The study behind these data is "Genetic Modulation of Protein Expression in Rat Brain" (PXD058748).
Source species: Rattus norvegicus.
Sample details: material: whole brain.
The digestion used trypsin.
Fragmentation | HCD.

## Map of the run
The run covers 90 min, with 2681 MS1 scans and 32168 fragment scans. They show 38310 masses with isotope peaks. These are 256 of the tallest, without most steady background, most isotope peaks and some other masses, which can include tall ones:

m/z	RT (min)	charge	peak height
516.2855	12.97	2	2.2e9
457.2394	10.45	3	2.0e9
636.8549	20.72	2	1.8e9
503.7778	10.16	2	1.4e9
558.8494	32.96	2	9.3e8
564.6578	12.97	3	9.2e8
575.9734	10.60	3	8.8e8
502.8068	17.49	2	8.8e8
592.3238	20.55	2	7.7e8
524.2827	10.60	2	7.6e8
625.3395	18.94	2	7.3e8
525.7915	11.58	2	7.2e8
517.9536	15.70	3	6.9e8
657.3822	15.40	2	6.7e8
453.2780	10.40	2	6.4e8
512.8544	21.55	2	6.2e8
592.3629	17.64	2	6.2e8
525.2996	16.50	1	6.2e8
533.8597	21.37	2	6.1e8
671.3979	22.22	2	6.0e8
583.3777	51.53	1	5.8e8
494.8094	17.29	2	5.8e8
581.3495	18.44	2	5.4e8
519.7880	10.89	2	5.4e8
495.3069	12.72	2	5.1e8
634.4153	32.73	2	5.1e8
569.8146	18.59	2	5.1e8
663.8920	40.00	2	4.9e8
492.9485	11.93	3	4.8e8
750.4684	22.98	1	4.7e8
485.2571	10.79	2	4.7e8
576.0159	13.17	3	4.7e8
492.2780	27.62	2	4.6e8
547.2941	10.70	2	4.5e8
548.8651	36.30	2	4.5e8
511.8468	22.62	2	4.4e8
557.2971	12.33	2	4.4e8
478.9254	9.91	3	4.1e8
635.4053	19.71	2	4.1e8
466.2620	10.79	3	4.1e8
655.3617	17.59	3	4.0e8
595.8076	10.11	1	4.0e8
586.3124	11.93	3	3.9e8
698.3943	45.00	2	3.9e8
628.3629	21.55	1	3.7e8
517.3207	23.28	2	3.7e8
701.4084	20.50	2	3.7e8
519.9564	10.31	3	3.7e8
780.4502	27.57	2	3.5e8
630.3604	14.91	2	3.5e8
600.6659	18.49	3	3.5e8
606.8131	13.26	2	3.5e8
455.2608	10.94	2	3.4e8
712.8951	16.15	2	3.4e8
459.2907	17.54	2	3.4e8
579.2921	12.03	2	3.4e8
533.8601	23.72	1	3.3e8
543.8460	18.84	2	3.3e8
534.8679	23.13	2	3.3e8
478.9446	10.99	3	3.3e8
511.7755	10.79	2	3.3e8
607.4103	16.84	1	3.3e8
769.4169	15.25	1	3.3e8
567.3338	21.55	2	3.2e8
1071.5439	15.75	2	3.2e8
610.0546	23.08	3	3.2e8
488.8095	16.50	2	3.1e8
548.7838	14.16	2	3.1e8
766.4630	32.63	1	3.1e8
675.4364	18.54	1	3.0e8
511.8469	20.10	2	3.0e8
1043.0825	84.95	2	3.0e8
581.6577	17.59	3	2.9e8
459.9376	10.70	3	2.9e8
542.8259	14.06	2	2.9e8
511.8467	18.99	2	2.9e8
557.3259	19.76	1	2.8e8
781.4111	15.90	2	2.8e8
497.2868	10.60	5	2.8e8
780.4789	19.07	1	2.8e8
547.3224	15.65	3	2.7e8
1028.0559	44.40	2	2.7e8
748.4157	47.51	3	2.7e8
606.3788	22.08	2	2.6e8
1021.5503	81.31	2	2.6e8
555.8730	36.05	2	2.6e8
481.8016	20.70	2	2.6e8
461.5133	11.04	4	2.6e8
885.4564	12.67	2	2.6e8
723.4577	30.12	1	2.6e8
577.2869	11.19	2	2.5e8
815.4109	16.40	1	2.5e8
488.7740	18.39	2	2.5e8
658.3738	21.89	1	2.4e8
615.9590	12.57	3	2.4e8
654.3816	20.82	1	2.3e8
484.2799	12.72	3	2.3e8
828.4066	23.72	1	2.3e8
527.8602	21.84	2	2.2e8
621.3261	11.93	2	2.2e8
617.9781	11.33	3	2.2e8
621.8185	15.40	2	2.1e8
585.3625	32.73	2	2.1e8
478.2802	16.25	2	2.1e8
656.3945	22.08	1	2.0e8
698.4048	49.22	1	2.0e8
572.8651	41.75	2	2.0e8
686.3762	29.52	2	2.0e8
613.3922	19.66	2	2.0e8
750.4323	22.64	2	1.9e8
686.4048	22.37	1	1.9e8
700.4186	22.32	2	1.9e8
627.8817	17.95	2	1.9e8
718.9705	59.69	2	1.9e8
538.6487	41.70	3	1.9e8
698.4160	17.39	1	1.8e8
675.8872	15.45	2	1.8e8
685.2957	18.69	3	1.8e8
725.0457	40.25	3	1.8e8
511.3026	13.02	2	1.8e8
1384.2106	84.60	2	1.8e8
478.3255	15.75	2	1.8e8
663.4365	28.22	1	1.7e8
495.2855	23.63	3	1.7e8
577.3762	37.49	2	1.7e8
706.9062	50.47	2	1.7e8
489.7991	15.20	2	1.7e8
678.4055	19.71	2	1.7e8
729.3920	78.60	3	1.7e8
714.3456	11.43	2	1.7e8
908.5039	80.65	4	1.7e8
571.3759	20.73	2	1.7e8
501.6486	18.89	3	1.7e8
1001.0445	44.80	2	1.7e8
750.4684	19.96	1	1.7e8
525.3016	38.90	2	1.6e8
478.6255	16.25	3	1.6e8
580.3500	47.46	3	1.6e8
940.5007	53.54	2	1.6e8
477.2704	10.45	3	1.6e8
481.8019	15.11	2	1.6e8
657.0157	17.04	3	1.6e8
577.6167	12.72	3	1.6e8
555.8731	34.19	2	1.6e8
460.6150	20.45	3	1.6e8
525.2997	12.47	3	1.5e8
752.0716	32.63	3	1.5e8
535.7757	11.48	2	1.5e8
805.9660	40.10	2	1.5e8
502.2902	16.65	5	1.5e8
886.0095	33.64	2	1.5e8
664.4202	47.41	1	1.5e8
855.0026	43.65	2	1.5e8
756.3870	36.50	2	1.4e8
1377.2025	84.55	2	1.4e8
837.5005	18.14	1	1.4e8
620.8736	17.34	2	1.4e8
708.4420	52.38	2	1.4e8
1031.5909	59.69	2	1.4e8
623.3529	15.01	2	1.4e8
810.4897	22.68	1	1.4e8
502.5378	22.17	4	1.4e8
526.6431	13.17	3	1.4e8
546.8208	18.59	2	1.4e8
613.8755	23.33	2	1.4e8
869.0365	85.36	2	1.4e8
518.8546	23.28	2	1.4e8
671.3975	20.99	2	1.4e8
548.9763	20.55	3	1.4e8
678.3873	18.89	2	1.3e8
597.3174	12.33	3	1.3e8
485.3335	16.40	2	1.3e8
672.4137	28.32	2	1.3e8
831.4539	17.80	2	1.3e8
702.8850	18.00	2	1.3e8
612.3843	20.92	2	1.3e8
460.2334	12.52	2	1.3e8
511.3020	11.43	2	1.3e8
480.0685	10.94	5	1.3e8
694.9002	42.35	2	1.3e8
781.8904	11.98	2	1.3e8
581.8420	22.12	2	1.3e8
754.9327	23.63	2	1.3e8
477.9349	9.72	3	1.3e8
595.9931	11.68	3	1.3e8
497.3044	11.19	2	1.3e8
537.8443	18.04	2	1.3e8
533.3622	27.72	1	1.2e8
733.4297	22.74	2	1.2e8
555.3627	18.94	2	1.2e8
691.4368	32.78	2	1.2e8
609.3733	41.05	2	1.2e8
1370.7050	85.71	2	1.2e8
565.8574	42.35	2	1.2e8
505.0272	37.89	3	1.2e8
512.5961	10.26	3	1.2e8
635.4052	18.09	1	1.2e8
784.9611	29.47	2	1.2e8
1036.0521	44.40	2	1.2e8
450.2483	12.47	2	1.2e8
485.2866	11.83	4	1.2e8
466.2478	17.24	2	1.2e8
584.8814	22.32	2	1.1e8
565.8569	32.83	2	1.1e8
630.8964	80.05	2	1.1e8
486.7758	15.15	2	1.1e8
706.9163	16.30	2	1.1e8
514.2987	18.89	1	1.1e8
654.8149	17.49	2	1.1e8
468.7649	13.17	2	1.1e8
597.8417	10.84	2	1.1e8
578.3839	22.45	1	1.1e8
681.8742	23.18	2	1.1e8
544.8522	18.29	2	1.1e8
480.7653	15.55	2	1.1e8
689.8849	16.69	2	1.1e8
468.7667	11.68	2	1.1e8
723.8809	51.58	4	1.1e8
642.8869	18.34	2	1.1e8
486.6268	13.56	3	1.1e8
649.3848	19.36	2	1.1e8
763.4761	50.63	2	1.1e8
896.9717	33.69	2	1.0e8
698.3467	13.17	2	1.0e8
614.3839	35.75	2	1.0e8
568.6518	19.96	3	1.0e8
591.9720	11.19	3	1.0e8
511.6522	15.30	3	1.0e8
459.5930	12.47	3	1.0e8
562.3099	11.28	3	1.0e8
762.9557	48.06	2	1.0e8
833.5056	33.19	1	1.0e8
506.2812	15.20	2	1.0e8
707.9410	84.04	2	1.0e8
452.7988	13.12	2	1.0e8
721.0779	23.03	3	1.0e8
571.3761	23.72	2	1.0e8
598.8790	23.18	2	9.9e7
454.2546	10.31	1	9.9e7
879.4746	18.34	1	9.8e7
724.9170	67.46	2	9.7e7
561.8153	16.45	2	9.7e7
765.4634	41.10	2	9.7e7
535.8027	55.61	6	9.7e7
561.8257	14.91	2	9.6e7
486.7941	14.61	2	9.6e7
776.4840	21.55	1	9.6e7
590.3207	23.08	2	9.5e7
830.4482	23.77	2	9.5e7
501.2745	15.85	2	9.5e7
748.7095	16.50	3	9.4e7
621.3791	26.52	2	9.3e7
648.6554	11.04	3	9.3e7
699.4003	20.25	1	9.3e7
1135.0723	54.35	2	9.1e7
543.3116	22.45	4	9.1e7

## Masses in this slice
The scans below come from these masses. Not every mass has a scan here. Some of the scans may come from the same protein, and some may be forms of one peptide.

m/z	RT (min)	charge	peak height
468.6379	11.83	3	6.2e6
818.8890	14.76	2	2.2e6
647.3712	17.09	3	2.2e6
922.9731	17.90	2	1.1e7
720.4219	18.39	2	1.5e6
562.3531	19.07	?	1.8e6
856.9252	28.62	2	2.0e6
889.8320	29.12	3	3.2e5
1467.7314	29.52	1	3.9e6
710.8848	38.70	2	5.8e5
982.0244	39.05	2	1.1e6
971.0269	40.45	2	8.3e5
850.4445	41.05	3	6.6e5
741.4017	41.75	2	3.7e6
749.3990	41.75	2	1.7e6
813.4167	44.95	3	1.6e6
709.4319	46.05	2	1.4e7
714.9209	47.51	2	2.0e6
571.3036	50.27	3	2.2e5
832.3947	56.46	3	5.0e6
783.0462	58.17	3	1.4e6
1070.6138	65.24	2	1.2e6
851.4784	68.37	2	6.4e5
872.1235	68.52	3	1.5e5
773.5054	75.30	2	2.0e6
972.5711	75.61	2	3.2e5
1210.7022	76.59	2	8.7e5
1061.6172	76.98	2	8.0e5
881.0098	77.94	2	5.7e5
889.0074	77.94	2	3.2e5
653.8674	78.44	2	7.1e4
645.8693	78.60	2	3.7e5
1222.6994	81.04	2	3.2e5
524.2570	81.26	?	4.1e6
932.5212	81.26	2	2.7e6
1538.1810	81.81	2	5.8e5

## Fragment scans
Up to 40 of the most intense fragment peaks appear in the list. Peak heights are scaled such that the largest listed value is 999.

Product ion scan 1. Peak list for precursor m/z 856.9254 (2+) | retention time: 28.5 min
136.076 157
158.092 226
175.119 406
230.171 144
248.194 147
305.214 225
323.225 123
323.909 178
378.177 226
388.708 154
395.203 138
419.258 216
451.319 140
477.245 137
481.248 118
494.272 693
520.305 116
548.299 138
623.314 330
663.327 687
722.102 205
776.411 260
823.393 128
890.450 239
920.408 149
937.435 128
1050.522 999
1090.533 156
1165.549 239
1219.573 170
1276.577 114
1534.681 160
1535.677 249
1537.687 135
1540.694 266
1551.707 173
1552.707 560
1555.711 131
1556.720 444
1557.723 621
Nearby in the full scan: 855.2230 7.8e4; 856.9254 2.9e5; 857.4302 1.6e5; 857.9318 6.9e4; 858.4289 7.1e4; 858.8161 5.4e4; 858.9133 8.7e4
Likeliest peptide: [TMTpro]-NEDLNAEEVYGR
Match confidence: 99%
Also possible: none
What each peak is:
ion	m/z
y1	175.119
y3	395.203
y4	494.272
y5	623.314
y7	823.393
y8	937.435
y9	1050.522
y10	1165.549
b1	419.258
b2	548.299
b3	663.327
b4	776.411
b5	890.450
b7	1090.533
b8	1219.573
y1-NH3	158.092
y3-NH3	378.177
y4-NH3	477.245
y8-NH3	920.408
y11-H2O	1276.577
a2	520.305
imm Y	136.076
tag ion	305.214

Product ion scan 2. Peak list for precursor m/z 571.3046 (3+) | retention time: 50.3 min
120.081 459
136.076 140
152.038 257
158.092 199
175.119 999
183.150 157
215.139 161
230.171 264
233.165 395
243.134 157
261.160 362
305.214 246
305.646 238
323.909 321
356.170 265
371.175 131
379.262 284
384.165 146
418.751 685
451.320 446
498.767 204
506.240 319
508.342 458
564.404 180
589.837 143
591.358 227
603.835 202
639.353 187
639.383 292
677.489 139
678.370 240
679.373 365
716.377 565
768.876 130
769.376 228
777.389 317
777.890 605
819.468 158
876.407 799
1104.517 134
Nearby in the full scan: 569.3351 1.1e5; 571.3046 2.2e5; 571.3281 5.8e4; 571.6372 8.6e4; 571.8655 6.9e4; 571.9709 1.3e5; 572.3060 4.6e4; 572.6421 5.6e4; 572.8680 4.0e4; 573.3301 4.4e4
Likeliest peptide: [TMTpro]-FRLDC[Carbamidomethyl]PLAMER
Match confidence: 99%
Also possible: none
What each peak is:
ion	m/z
y1	175.119
y4	506.240
y6	716.377
y7	876.407
y9	1104.517
b4^2	418.751
b5^2	498.767
b7^2	603.835
b8^2	639.353
y1-NH3	158.092
b2-NH3	591.358
b4-NH3	819.468
internal C[Carbamidomethyl]PL	371.175
imm F	120.081
tag ion	305.214

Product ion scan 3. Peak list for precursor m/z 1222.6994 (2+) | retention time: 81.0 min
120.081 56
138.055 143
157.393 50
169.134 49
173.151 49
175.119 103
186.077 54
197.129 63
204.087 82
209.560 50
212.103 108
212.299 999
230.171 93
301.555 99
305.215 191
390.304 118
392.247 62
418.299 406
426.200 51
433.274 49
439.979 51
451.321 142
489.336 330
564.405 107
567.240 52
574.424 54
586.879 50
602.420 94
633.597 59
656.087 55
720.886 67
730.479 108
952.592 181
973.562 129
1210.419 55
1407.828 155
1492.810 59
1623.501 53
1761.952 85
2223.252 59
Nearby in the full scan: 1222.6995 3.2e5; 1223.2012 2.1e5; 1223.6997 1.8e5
Likeliest peptide: [TMTpro]-LALQQDLTSM[Oxidation]APGLVIQAVR
Match confidence: 90%
Also possible: none
What each peak is:
ion	m/z
y1	175.119
y9	952.592
b1	418.299
b2	489.336
b3	602.420
b4	730.479
b6	973.562
b11	1492.810
y14-CH4SO	1407.828
a1	390.304
a3	574.424
tag ion	305.215

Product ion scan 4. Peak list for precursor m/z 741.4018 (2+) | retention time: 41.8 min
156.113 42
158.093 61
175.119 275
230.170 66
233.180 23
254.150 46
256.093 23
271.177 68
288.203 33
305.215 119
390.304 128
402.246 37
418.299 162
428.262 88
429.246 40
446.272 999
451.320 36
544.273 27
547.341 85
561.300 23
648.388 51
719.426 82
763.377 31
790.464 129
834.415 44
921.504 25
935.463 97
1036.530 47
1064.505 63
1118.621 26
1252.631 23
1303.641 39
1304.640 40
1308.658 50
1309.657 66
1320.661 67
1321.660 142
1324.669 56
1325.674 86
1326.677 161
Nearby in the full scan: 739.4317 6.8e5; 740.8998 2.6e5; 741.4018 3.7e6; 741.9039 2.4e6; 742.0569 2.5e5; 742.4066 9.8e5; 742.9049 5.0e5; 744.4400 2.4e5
Likeliest peptide: [TMTpro]-IETAAMDGTLR
Match confidence: 99%
Also possible: none
What each peak is:
ion	m/z
y1	175.119
y2	288.203
y4	446.272
y5	561.300
y7	763.377
y8	834.415
y9	935.463
y10	1064.505
b1	418.299
b2	547.341
b3	648.388
b4	719.426
b5	790.464
b6	921.504
b7	1036.530
y1-NH3	158.093
y2-NH3	271.177
y4-H2O	428.262
y4-NH3	429.246
y5-NH3	544.273
a1	390.304
tag ion	305.215

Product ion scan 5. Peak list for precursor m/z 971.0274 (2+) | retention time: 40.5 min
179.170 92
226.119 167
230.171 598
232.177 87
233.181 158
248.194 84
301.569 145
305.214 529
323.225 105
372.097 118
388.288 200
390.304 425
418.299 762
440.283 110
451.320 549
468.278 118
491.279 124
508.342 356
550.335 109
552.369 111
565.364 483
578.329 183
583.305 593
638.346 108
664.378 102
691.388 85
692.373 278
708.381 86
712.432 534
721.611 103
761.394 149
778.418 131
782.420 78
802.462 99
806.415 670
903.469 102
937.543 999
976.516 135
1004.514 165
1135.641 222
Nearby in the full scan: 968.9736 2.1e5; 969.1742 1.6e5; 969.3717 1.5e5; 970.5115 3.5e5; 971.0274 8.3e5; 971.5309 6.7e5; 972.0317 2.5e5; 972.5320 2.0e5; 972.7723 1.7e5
Likeliest peptide: [TMTpro]-LC[Carbamidomethyl]NNPTPQFGGK[TMTpro]
Match confidence: 99%
Also possible: none
What each peak is:
ion	m/z
y1	451.320
y2	508.342
y3	565.364
y4	712.432
y6	937.543
y8	1135.641
b1	418.299
b2	578.329
b3	692.373
b4	806.415
b5	903.469
b6	1004.514
a1	390.304
a2	550.335
a3	664.378
a4	778.418
a6	976.516
internal PQ	226.119
tag ion	305.214

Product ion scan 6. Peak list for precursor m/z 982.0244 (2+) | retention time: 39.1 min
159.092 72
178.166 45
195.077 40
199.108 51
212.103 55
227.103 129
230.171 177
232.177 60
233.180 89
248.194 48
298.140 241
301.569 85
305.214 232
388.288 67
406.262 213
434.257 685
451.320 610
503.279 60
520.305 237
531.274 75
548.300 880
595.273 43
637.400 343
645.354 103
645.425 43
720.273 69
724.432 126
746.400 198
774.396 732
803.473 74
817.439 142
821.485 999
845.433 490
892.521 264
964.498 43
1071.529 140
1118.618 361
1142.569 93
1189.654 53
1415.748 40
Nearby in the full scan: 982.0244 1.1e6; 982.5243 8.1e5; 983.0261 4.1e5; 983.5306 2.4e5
Likeliest peptide: [TMTpro]-ENPEAPEAPSWK[TMTpro]
Match confidence: 99%
Also possible: none
What each peak is:
ion	m/z
y1	451.320
y2	637.400
y3	724.432
y4	821.485
y5	892.521
y7	1118.618
y8	1189.654
y10	1415.748
b1	434.257
b2	548.300
b3	645.354
b4	774.396
b5	845.433
b7	1071.529
b8	1142.569
y4-H2O	803.473
b2-NH3	531.274
a1	406.262
a2	520.305
a4	746.400
a5	817.439
internal PE-CO	199.108
internal NP	212.103
internal PE	227.103
internal PEA	298.140
internal PEAPEA	595.273
imm W	159.092
tag ion	305.214

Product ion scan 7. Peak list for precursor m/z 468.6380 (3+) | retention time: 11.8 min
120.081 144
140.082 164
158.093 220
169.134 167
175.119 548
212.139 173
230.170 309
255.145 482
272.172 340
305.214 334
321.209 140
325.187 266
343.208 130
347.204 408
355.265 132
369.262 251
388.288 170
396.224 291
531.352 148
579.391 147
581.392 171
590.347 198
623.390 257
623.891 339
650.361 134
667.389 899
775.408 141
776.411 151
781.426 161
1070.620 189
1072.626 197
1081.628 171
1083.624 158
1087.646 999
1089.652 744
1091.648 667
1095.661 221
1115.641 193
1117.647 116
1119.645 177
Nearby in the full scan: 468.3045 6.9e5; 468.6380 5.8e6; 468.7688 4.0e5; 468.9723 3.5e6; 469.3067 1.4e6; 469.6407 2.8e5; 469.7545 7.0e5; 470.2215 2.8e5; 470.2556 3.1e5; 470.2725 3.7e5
Likeliest peptide: [TMTpro]-K[TMTpro]PVQAPR
Match confidence: 65%
Also possible: none
What each peak is:
ion	m/z
y1	175.119
y2	272.172
y3	343.208
y6	667.389
b1^2	369.262
b4^2	531.352
y1-NH3	158.093
y2-NH3	255.145
y6-NH3	650.361
internal PVQ	325.187
internal PVQA	396.224
tag ion	305.214

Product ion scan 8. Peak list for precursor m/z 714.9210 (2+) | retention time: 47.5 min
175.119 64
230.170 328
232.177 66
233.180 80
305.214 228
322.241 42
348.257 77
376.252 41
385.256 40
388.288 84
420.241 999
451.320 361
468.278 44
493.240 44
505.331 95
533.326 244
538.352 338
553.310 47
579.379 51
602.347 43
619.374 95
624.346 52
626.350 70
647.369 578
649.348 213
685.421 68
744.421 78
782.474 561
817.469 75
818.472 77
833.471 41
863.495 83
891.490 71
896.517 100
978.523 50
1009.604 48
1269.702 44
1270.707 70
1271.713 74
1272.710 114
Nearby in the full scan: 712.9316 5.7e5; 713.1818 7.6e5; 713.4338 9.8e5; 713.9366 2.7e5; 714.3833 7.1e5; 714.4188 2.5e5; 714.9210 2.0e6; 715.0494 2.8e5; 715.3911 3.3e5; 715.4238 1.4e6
Likeliest peptide: [TMTpro]-DINPFSK[TMTpro]
Match confidence: 99%
Also possible: none
What each peak is:
ion	m/z
y1	451.320
y2	538.352
y3	685.421
y4	782.474
y5	896.517
y6	1009.604
b1	420.241
b2	533.326
b3	647.369
b4	744.421
b5	891.490
b6	978.523
a2	505.331
a3	619.374
a5	863.495
tag ion	305.214
Probable co-eluting peptide: [TMTpro]-AASDIAM[Oxidation]TELPPTHPIR [z=3] - y1 175.119, y3 385.256, b4 649.348, y7 817.469, b6 833.471

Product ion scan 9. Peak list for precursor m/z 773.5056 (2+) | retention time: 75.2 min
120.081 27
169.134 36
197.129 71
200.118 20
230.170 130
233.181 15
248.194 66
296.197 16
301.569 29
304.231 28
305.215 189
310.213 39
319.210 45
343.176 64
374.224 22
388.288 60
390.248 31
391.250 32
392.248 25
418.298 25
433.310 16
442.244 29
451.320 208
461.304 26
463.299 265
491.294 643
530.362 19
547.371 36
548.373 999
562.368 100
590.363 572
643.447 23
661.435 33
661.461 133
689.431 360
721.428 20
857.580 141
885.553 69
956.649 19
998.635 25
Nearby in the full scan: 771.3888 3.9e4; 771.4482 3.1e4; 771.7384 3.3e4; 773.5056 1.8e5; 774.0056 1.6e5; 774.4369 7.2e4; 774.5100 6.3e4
Likeliest peptide: [TMTpro]-WVVPVLPK[TMTpro]
Match confidence: 99%
Also possible: none
What each peak is:
ion	m/z
y1	451.320
y2	548.373
y3	661.461
y5	857.580
y6	956.649
b1	491.294
b2	590.363
b3	689.431
b5	885.553
b6	998.635
y1-H2O	433.310
y2-H2O	530.362
y3-H2O	643.447
a1	463.299
a2	562.368
a3	661.435
internal VP-CO	169.134
internal VP	197.129
internal VVP	296.197
internal PVL	310.213
tag ion	305.215

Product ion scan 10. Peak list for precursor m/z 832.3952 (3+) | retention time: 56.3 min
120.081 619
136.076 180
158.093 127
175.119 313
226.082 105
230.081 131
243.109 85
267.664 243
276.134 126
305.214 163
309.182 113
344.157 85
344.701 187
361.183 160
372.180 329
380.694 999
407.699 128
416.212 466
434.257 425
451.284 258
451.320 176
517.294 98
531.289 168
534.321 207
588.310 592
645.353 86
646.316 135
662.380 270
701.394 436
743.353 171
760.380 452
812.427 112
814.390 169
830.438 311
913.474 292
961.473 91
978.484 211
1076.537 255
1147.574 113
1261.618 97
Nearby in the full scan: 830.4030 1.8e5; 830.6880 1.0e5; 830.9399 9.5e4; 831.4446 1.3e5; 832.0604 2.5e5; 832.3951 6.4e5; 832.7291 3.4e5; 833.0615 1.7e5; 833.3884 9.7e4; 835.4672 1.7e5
Likeliest peptide: [TMTpro]-EM[Oxidation]QDAFQNAYM[Oxidation]ELGGLGER
Match confidence: 90%
Also possible: none
What each peak is:
ion	m/z
y1	175.119
y3	361.183
y5	531.289
y6	588.310
y7	701.394
y8	830.438
b1	434.257
y1-NH3	158.093
y3-NH3	344.157
y8-H2O	812.427
y9-CH4SO	913.474
y10-CH4SO	1076.537
y11-CH4SO	1147.574
y12-CH4SO	1261.618
b2-CH4SO	517.294
b3-CH4SO	645.353
b4-CH4SO	760.380
b6-CH4SO	978.484
imm F	120.081
imm Y	136.076
tag ion	305.214

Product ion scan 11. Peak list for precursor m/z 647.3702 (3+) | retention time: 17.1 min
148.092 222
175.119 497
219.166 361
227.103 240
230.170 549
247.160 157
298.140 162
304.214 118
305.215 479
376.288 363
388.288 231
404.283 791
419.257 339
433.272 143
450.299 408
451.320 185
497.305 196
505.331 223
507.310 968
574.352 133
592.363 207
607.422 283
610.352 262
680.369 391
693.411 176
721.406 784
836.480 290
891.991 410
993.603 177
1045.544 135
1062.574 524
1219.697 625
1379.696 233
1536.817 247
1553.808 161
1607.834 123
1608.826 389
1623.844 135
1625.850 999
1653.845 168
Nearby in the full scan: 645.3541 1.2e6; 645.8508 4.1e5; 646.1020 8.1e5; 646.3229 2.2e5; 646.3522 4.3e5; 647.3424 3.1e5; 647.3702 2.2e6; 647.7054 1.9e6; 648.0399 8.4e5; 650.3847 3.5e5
Likeliest peptide: [TMTpro]-VTSEPEAVSEK[TMTpro]R
Match confidence: 99%
Also possible: none
What each peak is:
ion	m/z
y1	175.119
y2	607.422
y2^2	304.214
y6	993.603
y6^2	497.305
y8	1219.697
y8^2	610.352
y11	1536.817
b1	404.283
b2	505.331
b3	592.363
b4	721.406
b3-H2O	574.352
a1	376.288
a4	693.411
internal PEA	298.140
tag ion	305.215

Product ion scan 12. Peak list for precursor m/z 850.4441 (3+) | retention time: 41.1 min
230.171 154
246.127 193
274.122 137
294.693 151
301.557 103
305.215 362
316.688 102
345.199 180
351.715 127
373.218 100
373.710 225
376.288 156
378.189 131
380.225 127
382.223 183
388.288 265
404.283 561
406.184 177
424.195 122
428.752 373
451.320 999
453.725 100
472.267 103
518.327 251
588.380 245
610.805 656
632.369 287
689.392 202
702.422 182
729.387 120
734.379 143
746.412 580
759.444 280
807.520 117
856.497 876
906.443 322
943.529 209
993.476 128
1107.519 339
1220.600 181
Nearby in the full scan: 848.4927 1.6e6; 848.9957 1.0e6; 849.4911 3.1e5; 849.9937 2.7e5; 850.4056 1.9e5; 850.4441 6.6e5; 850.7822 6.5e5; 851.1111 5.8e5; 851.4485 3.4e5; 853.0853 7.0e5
Likeliest peptide: [TMTpro]-VNNGGC[Carbamidomethyl]SNLC[Carbamidomethyl]LLSPGGGHK[TMTpro]
Match confidence: 99%
Also possible: none
What each peak is:
ion	m/z
y1	451.320
y2	588.380
y2^2	294.693
y4	702.422
y4^2	351.715
y5	759.444
y5^2	380.225
y6	856.497
y6^2	428.752
y7	943.529
y7^2	472.267
b1	404.283
b2	518.327
b3	632.369
b4	689.392
b5	746.412
b6	906.443
b7	993.476
b8	1107.519
b9	1220.600
b5-NH3	729.387
a1	376.288
internal LC[Carbamidomethyl]-CO	246.127
internal LC[Carbamidomethyl]	274.122
internal PGGGH	406.184
tag ion	305.215

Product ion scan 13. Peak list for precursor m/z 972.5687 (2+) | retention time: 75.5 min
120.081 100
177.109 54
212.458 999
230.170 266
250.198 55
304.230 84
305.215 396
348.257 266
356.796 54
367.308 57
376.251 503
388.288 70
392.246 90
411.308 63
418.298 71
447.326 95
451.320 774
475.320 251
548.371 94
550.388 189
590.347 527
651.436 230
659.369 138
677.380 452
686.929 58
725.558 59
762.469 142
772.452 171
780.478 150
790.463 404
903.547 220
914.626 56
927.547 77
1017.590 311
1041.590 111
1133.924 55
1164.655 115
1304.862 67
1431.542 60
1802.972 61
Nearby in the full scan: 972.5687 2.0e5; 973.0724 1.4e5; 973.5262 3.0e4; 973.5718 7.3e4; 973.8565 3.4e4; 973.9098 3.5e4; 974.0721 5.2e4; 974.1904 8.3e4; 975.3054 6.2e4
Likeliest peptide: [TMTpro]-AVDSLLNFETVK[TMTpro]
Match confidence: 99%
Also possible: none
What each peak is:
ion	m/z
y1	451.320
y2	550.388
y3	651.436
y4	780.478
y5	927.547
y6	1041.590
b1	376.251
b2	475.320
b3	590.347
b4	677.380
b5	790.463
b6	903.547
b7	1017.590
b8	1164.655
y4-H2O	762.469
b4-H2O	659.369
b5-H2O	772.452
a1	348.257
a2	447.326
imm F	120.081
tag ion	305.215

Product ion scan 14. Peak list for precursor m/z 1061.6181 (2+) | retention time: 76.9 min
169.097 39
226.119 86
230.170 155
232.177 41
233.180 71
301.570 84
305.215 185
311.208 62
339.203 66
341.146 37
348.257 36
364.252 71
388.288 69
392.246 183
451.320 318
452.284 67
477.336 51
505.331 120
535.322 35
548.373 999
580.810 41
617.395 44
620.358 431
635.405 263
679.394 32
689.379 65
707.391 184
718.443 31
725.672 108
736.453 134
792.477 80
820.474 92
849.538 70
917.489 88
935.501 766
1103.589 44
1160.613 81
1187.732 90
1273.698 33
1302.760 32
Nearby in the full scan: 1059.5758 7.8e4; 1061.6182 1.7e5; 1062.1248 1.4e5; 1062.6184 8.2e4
Likeliest peptide: [TMTpro]-SLDSLDPAGLLTSPK[TMTpro]
Match confidence: 99%
Also possible: none
What each peak is:
ion	m/z
y1	451.320
y2	548.373
y3	635.405
y4	736.453
y5	849.538
y9	1187.732
y10	1302.760
b1	392.246
b2	505.331
b3	620.358
b4	707.391
b5	820.474
b6	935.501
b8	1103.589
b9	1160.613
b10	1273.698
y3-H2O	617.395
y4-H2O	718.443
b4-H2O	689.379
b6-H2O	917.489
a1	364.252
a2	477.336
a4	679.394
a5	792.477
internal PA	169.097
internal PAG	226.119
internal PAGL	339.203
internal DPAG	341.146
internal PAGLL	452.284
tag ion	305.215

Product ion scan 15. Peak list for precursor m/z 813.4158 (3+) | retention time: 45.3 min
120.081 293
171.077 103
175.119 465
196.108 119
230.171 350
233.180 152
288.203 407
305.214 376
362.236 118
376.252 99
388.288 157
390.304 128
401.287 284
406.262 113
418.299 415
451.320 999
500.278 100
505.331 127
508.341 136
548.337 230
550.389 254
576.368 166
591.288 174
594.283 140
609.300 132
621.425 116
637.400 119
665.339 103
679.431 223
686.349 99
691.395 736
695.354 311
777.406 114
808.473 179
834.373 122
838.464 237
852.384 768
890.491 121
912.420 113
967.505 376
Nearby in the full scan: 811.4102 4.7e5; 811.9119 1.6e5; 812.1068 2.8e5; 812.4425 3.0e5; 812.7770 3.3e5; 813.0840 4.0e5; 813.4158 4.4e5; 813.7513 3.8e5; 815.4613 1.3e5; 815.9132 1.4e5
Likeliest peptide: [TMTpro]-ISADFEVGDSM[Oxidation]ASEEVK[TMTpro]
Match confidence: 99%
Also possible: none
What each peak is:
ion	m/z
y1	451.320
y2	550.389
y3	679.431
y4	808.473
b1	418.299
b2	505.331
b3	576.368
b4	691.395
b5	838.464
b6	967.505
a1	390.304
imm F	120.081
tag ion	305.214

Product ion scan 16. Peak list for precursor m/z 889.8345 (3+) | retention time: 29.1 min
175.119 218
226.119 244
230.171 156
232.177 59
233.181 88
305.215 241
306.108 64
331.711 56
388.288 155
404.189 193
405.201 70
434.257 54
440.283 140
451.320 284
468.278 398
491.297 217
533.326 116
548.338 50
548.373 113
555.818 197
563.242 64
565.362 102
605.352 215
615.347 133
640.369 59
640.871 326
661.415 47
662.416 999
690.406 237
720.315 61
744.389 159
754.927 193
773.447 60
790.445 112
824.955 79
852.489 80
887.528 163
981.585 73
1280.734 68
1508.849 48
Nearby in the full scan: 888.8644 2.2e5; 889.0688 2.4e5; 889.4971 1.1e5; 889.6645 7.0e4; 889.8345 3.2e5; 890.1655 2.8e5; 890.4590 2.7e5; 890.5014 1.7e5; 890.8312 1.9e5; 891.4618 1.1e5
Likeliest peptide: [TMTpro]-EK[TMTpro]DEVAVEASNPQPNK[TMTpro]
Match confidence: 99%
Also possible: none
What each peak is:
ion	m/z
y1	451.320
y2	565.362
y3	662.416
y3^2	331.711
y5	887.528
b1	434.257
b3	981.585
b3^2	491.297
b4^2	555.818
b5^2	605.352
b6	1280.734
b6^2	640.871
b7^2	690.406
b8	1508.849
b8^2	754.927
b9^2	790.445
y2-NH3	548.338
y4-NH3	773.447
b10-H2O^2	824.955
internal PQ	226.119
tag ion	305.215

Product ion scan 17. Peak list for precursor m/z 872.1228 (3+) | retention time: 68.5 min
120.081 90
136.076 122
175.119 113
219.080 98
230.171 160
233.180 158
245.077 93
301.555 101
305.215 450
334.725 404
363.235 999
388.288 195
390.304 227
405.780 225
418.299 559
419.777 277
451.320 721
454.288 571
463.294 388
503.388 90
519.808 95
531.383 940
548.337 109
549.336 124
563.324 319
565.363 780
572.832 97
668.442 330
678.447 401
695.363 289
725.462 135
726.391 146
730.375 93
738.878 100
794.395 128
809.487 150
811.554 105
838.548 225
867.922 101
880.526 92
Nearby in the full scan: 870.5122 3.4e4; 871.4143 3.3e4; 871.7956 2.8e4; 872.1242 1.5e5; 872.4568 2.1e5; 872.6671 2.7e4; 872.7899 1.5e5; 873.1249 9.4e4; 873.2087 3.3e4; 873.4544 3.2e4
Likeliest peptide: [TMTpro]-LIHGLSMSMDSEEAMINK[TMTpro]
Match confidence: 99%
Also possible: none
What each peak is:
ion	m/z
y1	451.320
y2	565.363
y3	678.447
y4	809.487
y5	880.526
b1	418.299
b2	531.383
b3	668.442
b3^2	334.725
b4	725.462
b4^2	363.235
b5	838.548
b5^2	419.777
b6^2	463.294
b10^2	695.363
b11^2	738.878
b13^2	867.922
y2-NH3	548.337
b6-H2O^2	454.288
b7-H2O^2	519.808
b8-H2O^2	563.324
b12-H2O^2	794.395
a1	390.304
a2	503.388
internal SM	219.080
tag ion	305.215

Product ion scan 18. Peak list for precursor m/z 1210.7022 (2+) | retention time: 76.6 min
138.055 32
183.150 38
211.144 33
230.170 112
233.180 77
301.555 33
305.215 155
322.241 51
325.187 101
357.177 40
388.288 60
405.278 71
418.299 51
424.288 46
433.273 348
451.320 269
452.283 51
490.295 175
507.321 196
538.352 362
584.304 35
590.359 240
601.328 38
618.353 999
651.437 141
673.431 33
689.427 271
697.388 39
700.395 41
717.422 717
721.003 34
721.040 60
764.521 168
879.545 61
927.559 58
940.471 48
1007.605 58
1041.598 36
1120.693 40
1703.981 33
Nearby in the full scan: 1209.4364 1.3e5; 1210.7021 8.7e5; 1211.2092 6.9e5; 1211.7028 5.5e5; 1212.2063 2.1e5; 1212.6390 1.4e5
Likeliest peptide: [TMTpro]-QGQVPLNSTALQDLISK[TMTpro]
Match confidence: 99%
Also possible: none
What each peak is:
ion	m/z
y1	451.320
y2	538.352
y3	651.437
y4	764.521
y5	879.545
y6	1007.605
y7	1120.693
y13	1703.981
b1	433.273
b2	490.295
b3	618.353
b4	717.422
b6	927.559
b7	1041.598
b3-NH3	601.328
b4-NH3	700.395
a1	405.278
a3	590.359
a4	689.427
internal PL-CO	183.150
internal PL	211.144
internal QVP	325.187
internal LQD	357.177
internal PLNSTA	584.304
tag ion	305.215

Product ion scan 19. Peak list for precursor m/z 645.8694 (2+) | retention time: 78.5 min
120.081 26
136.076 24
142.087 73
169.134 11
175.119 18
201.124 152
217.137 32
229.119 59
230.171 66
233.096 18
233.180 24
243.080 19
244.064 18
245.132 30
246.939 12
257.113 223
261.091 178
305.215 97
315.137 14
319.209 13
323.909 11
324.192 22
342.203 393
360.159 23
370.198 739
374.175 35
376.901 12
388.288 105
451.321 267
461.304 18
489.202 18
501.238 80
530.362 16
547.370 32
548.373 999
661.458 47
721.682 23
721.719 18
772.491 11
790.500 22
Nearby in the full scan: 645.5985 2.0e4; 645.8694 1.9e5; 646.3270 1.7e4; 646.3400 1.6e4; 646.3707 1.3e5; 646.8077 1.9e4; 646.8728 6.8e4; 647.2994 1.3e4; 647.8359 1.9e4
Likeliest peptide: [Acetyl]-VDIMELPK[TMTpro]
Match confidence: 99%
Also possible: none
What each peak is:
ion	m/z
y1	451.321
y2	548.373
y3	661.458
y4	790.500
b1	142.087
b2	257.113
b3	370.198
b4	501.238
y2-H2O	530.362
y4-H2O	772.491
a2	229.119
a3	342.203
internal IM-CO	217.137
internal ME-CO	233.096
internal ME-H2O	243.080
internal IM	245.132
internal ME	261.091
internal DIM	360.159
internal IME	374.175
internal DIME	489.202
tag ion	305.215

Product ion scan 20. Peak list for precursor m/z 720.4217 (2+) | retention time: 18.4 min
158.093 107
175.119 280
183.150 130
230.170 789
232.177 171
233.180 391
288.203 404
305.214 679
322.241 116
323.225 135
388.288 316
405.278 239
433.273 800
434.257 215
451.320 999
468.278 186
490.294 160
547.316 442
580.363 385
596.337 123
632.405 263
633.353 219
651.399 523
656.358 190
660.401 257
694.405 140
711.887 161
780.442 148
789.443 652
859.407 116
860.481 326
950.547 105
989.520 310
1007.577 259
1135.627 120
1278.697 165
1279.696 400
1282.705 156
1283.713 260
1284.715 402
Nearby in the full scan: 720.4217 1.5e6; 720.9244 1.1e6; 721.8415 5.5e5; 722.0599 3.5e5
Likeliest peptide: [TMTpro]-QGGLEAEK[TMTpro]
Match confidence: 99%
Also possible: none
What each peak is:
ion	m/z
y1	451.320
y2	580.363
y3	651.399
y4	780.442
y6	950.547
y7	1007.577
b1	433.273
b2	490.294
b3	547.316
b4	660.401
b5	789.443
b6	860.481
b7	989.520
a1	405.278
a4	632.405
tag ion	305.214

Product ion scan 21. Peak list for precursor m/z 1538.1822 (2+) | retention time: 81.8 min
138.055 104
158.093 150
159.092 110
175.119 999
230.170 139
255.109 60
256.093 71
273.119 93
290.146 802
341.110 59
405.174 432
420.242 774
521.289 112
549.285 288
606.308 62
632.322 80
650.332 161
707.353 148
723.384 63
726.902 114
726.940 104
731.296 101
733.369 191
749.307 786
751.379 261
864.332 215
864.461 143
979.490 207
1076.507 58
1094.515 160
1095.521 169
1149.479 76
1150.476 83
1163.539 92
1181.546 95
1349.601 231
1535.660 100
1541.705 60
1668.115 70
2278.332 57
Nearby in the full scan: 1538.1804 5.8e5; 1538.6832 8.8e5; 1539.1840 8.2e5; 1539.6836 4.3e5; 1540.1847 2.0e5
Likeliest peptide: [TMTpro]-DETTIDDSIMDADSLWVDTQDDDR
Match confidence: 99%
Also possible: none
What each peak is:
ion	m/z
y1	175.119
y2	290.146
y3	405.174
y6	749.307
y7	864.332
y9	1149.479
y11	1349.601
y13	1535.660
b1	420.242
b2	549.285
b3	650.332
b4	751.379
b5	864.461
b6	979.490
b7	1094.515
b8	1181.546
y1-NH3	158.093
y2-NH3	273.119
y6-H2O	731.296
b3-H2O	632.322
b4-H2O	733.369
b7-H2O	1076.507
b8-H2O	1163.539
a2	521.289
a4	723.384
imm W	159.092
b7+i	1095.521
y9+i	1150.476

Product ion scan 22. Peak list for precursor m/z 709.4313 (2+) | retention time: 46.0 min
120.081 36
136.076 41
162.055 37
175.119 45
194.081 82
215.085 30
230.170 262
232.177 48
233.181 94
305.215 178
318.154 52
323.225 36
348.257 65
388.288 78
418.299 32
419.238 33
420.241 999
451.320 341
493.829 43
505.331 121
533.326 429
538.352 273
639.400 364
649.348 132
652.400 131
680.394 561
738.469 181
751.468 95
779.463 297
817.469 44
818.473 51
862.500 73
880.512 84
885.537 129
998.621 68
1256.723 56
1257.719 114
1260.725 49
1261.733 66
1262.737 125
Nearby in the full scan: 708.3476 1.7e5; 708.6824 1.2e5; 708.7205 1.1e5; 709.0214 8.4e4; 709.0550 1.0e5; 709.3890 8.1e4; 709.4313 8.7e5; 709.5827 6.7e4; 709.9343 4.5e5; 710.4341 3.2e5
Likeliest peptide: [TMTpro]-DIFVTSK[TMTpro]
Match confidence: 99%
Also possible: none
What each peak is:
ion	m/z
y1	451.320
y2	538.352
y3	639.400
y4	738.469
y5	885.537
y6	998.621
b1	420.241
b2	533.326
b3	680.394
b4	779.463
b5	880.512
b5-H2O	862.500
a2	505.331
a3	652.400
a4	751.468
imm F	120.081
tag ion	305.215

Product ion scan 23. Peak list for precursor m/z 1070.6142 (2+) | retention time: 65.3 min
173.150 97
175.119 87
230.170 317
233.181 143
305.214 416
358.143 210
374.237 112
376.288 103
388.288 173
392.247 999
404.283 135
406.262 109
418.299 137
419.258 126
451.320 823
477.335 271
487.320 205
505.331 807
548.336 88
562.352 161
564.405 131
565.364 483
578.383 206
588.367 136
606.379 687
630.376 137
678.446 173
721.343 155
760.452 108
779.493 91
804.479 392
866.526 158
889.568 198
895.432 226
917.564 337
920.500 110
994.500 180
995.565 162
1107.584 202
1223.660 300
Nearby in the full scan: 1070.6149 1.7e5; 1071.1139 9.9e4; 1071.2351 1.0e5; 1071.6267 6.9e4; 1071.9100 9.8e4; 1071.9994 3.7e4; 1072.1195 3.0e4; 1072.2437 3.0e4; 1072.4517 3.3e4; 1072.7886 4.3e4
Likeliest peptide: [TMTpro]-SLTPTLPMESTLNK[TMTpro]
Match confidence: 99%
Also possible: none
What each peak is:
ion	m/z
y1	451.320
y2	565.364
y3	678.446
y4	779.493
y5	866.526
y6	995.565
y8	1223.660
b1	392.247
b2	505.331
b3	606.379
b5	804.479
b6	917.564
y2-NH3	548.336
b2-H2O	487.320
b3-H2O	588.367
a2	477.335
a3	578.383
a6	889.568
internal PME	358.143
tag ion	305.214

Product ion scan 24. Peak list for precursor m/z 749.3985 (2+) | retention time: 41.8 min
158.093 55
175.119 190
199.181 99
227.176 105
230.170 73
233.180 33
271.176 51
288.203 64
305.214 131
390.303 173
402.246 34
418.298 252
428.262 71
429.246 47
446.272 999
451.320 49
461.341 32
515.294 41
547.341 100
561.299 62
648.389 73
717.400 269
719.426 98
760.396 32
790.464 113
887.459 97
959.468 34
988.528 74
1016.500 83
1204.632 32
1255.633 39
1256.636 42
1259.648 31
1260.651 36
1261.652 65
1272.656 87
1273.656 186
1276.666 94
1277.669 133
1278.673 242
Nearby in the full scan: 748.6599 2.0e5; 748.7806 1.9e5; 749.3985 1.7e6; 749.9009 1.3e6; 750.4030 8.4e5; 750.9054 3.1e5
Against scan 4, the neutral mass is about 15.99 Da heavier. Shared peaks include scan 4's b2, b3, b4, b5, y1, y2, y4 and y5.
Likeliest peptide: [TMTpro]-IETAAM[Oxidation]DGTLR
Match confidence: 99%
Also possible: none
What each peak is:
ion	m/z
y1	175.119
y2	288.203
y4	446.272
y5	561.299
b1	418.298
b2	547.341
b3	648.389
b4	719.426
b5	790.464
y1-NH3	158.093
y2-NH3	271.176
y4-H2O	428.262
y4-NH3	429.246
y9-CH4SO	887.459
y10-CH4SO	1016.500
b7-CH4SO	988.528
a1	390.303
precursor-CH4SO^2	717.400
tag ion	305.214

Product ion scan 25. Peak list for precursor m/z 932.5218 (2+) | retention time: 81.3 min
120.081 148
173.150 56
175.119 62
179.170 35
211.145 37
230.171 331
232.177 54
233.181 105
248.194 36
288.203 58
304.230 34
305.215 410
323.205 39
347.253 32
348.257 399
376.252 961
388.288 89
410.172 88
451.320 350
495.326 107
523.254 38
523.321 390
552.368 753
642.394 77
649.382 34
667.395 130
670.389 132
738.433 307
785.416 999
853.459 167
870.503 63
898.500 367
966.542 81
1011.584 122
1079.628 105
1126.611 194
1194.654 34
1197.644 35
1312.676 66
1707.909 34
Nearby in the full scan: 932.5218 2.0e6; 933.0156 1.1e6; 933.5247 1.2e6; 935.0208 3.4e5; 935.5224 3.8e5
Likeliest peptide: [TMTpro]-AFFDLIDADTK[TMTpro]
Match confidence: 99%
Also possible: none
What each peak is:
ion	m/z
y1	451.320
y2	552.368
y3	667.395
y4	738.433
y5	853.459
y6	966.542
y7	1079.628
y8	1194.654
b1	376.252
b2	523.321
b3	670.389
b4	785.416
b5	898.500
b6	1011.584
b7	1126.611
b8	1197.644
b9	1312.676
y3-H2O	649.382
a1	348.257
a2	495.326
a3	642.394
a5	870.503
internal FFD	410.172
internal FFDL	523.254
imm F	120.081
tag ion	305.215

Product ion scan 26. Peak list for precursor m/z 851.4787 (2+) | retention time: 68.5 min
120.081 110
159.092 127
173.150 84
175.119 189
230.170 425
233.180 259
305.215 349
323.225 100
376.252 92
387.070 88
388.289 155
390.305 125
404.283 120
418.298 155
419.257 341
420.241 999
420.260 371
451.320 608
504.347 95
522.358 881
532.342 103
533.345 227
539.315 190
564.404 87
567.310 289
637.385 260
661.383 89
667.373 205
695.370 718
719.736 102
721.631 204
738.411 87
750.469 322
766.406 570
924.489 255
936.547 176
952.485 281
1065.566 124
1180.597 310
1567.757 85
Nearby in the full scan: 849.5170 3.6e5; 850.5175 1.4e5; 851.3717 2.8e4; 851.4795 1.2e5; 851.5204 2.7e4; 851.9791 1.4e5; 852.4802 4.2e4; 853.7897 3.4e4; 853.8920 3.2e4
Likeliest peptide: [TMTpro]-DFQAWLDAK[TMTpro]
Match confidence: 99%
Also possible: none
What each peak is:
ion	m/z
y1	451.320
y2	522.358
y3	637.385
y4	750.469
y5	936.547
b1	420.241
b2	567.310
b3	695.370
b4	766.406
b5	952.485
b6	1065.566
b7	1180.597
y2-H2O	504.347
a2	539.315
a3	667.373
a4	738.411
a5	924.489
imm F	120.081
imm W	159.092
tag ion	305.215

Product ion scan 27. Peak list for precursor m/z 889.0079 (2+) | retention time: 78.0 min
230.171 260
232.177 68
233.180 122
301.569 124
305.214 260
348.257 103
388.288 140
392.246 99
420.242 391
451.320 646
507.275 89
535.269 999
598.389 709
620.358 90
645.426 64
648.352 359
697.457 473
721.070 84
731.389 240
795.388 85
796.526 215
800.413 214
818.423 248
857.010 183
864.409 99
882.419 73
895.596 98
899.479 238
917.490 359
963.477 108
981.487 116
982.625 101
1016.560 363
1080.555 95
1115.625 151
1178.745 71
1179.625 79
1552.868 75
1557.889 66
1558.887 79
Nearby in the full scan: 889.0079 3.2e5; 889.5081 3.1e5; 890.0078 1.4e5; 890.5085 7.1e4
Likeliest peptide: [TMTpro]-DDLM[Oxidation]SVVVFK[TMTpro]
Match confidence: 99%
Also possible: none
What each peak is:
ion	m/z
y1	451.320
y2	598.389
y3	697.457
y4	796.526
y5	895.596
y6	982.625
b1	420.242
b2	535.269
b3	648.352
b4	795.388
b5	882.419
b6	981.487
b7	1080.555
b8	1179.625
y8-CH4SO	1178.745
b4-CH4SO	731.389
b5-CH4SO	818.423
b5-H2O	864.409
b6-CH4SO	917.490
b6-H2O	963.477
b7-CH4SO	1016.560
b8-CH4SO	1115.625
a1	392.246
a2	507.275
a3	620.358
precursor-CH4SO^2	857.010
tag ion	305.214

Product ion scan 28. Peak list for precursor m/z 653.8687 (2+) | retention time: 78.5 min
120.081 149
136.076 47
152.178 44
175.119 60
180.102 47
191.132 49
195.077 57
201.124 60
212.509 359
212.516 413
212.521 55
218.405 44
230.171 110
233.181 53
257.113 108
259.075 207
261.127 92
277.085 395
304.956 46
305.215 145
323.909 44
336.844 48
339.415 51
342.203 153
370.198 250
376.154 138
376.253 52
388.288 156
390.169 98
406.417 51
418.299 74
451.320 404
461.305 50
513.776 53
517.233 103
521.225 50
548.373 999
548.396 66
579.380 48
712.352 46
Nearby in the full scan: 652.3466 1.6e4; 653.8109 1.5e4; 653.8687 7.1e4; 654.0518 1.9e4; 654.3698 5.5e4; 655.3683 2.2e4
Compared with scan 19, this peptide measures about 16.00 Da heavier. Recurring here: that scan's b2, b3, y1 and y2. Moved by the same mass: scan 19's b4 to 517.233.
Likeliest peptide: [Acetyl]-VDIM[Oxidation]ELPK[TMTpro]
Match confidence: 98%
Also possible: none
What each peak is:
ion	m/z
y1	451.320
y2	548.373
b2	257.113
b3	370.198
b4	517.233
a3	342.203
internal DIM[Oxidation]	376.154
internal IM[Oxidation]E	390.169
tag ion	305.215

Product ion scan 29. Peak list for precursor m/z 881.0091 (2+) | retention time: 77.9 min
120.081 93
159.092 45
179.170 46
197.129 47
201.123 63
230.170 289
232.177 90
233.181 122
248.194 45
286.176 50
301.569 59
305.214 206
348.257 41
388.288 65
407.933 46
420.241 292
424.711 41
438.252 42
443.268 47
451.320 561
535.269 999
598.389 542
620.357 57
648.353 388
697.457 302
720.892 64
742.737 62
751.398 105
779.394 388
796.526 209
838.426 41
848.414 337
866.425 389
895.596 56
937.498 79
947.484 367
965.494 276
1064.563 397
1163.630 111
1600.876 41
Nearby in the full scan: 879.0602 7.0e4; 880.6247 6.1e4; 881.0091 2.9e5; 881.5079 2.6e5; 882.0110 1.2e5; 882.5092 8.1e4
Compared with scan 27, the neutral mass is about 16.00 Da lighter. Recurring here: that scan's b1, b2, b3, y1, y2, y3, y4 and y5. Moved by the same mass: scan 27's b4 to 779.394, b5 to 866.425, b6 to 965.494, b7 to 1064.563, b8 to 1163.630.
Likeliest peptide: [TMTpro]-DDLMSVVVFK[TMTpro]
Match confidence: 99%
Also possible: none
What each peak is:
ion	m/z
y1	451.320
y2	598.389
y3	697.457
y4	796.526
y5	895.596
b1	420.241
b2	535.269
b3	648.353
b4	779.394
b5	866.425
b6	965.494
b7	1064.563
b8	1163.630
b5-H2O	848.414
b6-H2O	947.484
a3	620.357
a4	751.398
a5	838.426
a6	937.498
internal SVV	286.176
imm F	120.081
tag ion	305.214

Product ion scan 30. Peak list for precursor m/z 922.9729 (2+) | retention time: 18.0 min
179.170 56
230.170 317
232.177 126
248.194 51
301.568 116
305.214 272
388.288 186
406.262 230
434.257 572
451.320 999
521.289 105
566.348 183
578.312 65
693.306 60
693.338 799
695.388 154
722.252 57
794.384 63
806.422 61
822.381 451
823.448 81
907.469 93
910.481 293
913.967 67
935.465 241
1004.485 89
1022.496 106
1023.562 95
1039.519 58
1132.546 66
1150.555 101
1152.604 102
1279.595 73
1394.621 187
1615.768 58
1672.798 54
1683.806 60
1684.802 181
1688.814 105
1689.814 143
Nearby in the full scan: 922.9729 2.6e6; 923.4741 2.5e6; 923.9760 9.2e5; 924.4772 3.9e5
Likeliest peptide: [TMTpro]-ESGDELSQEDK[TMTpro]
Match confidence: 99%
Also possible: none
What each peak is:
ion	m/z
y1	451.320
y2	566.348
y3	695.388
y4	823.448
y5	910.481
y6	1023.562
y7	1152.604
b1	434.257
b2	521.289
b3	578.312
b4	693.338
b5	822.381
b6	935.465
b7	1022.496
b8	1150.555
b9	1279.595
b10	1394.621
y4-NH3	806.422
b7-H2O	1004.485
b8-H2O	1132.546
a1	406.262
a5	794.384
a6	907.469
precursor-H2O^2	913.967
tag ion	305.214

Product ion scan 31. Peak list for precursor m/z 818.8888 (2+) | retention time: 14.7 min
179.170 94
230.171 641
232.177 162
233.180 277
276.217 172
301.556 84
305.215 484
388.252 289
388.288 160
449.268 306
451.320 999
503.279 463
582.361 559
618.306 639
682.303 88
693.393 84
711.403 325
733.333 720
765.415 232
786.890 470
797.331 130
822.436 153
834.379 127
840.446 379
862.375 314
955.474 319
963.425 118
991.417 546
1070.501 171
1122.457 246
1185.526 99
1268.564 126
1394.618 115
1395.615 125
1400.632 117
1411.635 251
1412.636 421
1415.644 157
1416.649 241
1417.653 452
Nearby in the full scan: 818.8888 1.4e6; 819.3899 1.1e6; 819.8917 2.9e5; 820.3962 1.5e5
Likeliest peptide: [TMTpro]-M[Oxidation]DDDEEMK[TMTpro]
Match confidence: 99%
Also possible: none
What each peak is:
ion	m/z
y1	451.320
y2	582.361
y3	711.403
y4	840.446
y5	955.474
y6	1070.501
y7	1185.526
b3	682.303
b4	797.331
y3-H2O	693.393
y4-H2O	822.436
b2-CH4SO	503.279
b3-CH4SO	618.306
b4-CH4SO	733.333
b5-CH4SO	862.375
b6-CH4SO	991.417
b7-CH4SO	1122.457
precursor-CH4SO^2	786.890
tag ion	305.215

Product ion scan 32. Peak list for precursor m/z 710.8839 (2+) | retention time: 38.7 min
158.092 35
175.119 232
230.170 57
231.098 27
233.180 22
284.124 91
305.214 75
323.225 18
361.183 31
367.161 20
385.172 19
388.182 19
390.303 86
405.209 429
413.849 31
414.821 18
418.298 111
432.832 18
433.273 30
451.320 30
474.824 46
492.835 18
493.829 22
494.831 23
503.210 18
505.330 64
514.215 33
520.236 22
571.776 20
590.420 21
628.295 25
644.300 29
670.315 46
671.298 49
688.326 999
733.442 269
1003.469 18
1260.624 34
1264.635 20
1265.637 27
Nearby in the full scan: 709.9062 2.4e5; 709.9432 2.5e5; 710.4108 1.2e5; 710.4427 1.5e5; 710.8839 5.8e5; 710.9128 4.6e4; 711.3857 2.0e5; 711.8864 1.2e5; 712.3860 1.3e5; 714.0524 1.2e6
Likeliest peptide: [TMTpro]-LSLDPADTER
Match confidence: 99%
Also possible: none
What each peak is:
ion	m/z
y1	175.119
y3	405.209
y4	520.236
y6	688.326
y9	1003.469
b1	418.298
b2	505.330
b4	733.442
y1-NH3	158.092
y3-NH3	388.182
y4-NH3	503.210
y6-H2O	670.315
y6-NH3	671.298
a1	390.303
a3	590.420
internal TE	231.098
internal DPA	284.124
internal PADT	385.172
internal PADTE	514.215
tag ion	305.214

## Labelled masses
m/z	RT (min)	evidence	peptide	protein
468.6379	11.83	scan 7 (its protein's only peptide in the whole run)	[TMTpro]-K[TMTpro]PVQAPR (uncertain)	Slc12a5, if the peptide is right (rests on one peptide)
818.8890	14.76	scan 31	[TMTpro]-M[Oxidation]DDDEEMK[TMTpro]	Usp9x
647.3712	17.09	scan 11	[TMTpro]-VTSEPEAVSEK[TMTpro]R	Map2
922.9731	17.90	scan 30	[TMTpro]-ESGDELSQEDK[TMTpro]	Dst
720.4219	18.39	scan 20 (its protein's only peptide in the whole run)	[TMTpro]-QGGLEAEK[TMTpro]	Apc2 (rests on one peptide)
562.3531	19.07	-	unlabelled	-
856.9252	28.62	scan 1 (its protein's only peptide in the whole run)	[TMTpro]-NEDLNAEEVYGR	Cyp51a1 (rests on one peptide)
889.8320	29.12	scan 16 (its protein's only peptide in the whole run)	[TMTpro]-EK[TMTpro]DEVAVEASNPQPNK[TMTpro]	Ctif (rests on one peptide)
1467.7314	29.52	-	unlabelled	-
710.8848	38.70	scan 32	[TMTpro]-LSLDPADTER	Dst
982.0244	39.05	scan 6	[TMTpro]-ENPEAPEAPSWK[TMTpro]	Dst
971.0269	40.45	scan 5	[TMTpro]-LC[Carbamidomethyl]NNPTPQFGGK[TMTpro]	Thbs1
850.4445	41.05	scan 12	[TMTpro]-VNNGGC[Carbamidomethyl]SNLC[Carbamidomethyl]LLSPGGGHK[TMTpro]	Lrp1
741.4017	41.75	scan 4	[TMTpro]-IETAAMDGTLR	Lrp1
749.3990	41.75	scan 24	[TMTpro]-IETAAM[Oxidation]DGTLR	Lrp1
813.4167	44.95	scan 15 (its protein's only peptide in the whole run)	[TMTpro]-ISADFEVGDSM[Oxidation]ASEEVK[TMTpro]	Cog4 (rests on one peptide)
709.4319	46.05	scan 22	[TMTpro]-DIFVTSK[TMTpro]	Lrp1
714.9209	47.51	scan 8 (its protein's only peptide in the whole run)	[TMTpro]-DINPFSK[TMTpro]	Similar to nuclear receptor coactivator 7 (Predicted), isoform CRA_b (A6JUS2) (rests on one peptide)
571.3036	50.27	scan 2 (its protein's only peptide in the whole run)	[TMTpro]-FRLDC[Carbamidomethyl]PLAMER	Vps28 (rests on one peptide)
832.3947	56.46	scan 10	[TMTpro]-EM[Oxidation]QDAFQNAYM[Oxidation]ELGGLGER	Atp1a2
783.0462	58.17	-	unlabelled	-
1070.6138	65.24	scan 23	[TMTpro]-SLTPTLPMESTLNK[TMTpro]	Cast
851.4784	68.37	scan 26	[TMTpro]-DFQAWLDAK[TMTpro]	Dst
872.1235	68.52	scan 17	[TMTpro]-LIHGLSMSMDSEEAMINK[TMTpro]	Cul2
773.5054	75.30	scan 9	[TMTpro]-WVVPVLPK[TMTpro]	Usp9x
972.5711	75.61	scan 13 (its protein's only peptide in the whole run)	[TMTpro]-AVDSLLNFETVK[TMTpro]	Abcb6 (rests on one peptide)
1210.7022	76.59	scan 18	[TMTpro]-QGQVPLNSTALQDLISK[TMTpro]	Dst
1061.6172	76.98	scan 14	[TMTpro]-SLDSLDPAGLLTSPK[TMTpro]	Dlgap1
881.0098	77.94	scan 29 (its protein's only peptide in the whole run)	[TMTpro]-DDLMSVVVFK[TMTpro]	Bltp3b (rests on one peptide)
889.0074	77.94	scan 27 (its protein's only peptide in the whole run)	[TMTpro]-DDLM[Oxidation]SVVVFK[TMTpro]	Bltp3b (rests on one peptide)
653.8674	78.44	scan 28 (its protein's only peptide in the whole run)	[Acetyl]-VDIM[Oxidation]ELPK[TMTpro]	Rpa3 (rests on one peptide)
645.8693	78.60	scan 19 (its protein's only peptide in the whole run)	[Acetyl]-VDIMELPK[TMTpro]	Rpa3 (rests on one peptide)
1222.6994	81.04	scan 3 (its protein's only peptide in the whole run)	[TMTpro]-LALQQDLTSM[Oxidation]APGLVIQAVR	Erlin2 (rests on one peptide)
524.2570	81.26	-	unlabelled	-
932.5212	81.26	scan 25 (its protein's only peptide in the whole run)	[TMTpro]-AFFDLIDADTK[TMTpro]	Pgap1 (rests on one peptide)
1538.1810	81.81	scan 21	[TMTpro]-DETTIDDSIMDADSLWVDTQDDDR	Map2

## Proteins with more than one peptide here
- Scans 4, 12, 22 and 24: 3 peptides of Prolow-density lipoprotein receptor-related protein 1 (Lrp1, G3V928). These scans cover residues 691-697, 3297-3315 and 4027-4037 of its 4545 residues.
- Scans 6, 18, 26, 30 and 32: 5 peptides of Dystonin (Dst, A0A8I5ZQD4). These scans cover residues 3801-3811, 4276-4292, 4678-4689, 4950-4958 and 5076-5085 of its 7701 residues.
- Scans 9 and 31: 2 peptides of ubiquitinyl hydrolase 1 (Usp9x, A0A0G2K2C7). These scans cover residues 84-91 and 1915-1922 of its 2559 residues.
- Scans 11 and 21: 2 peptides of Microtubule-associated protein 2 (Map2, P15146). These scans cover residues 520-531 and 1380-1403 of its 1861 residues.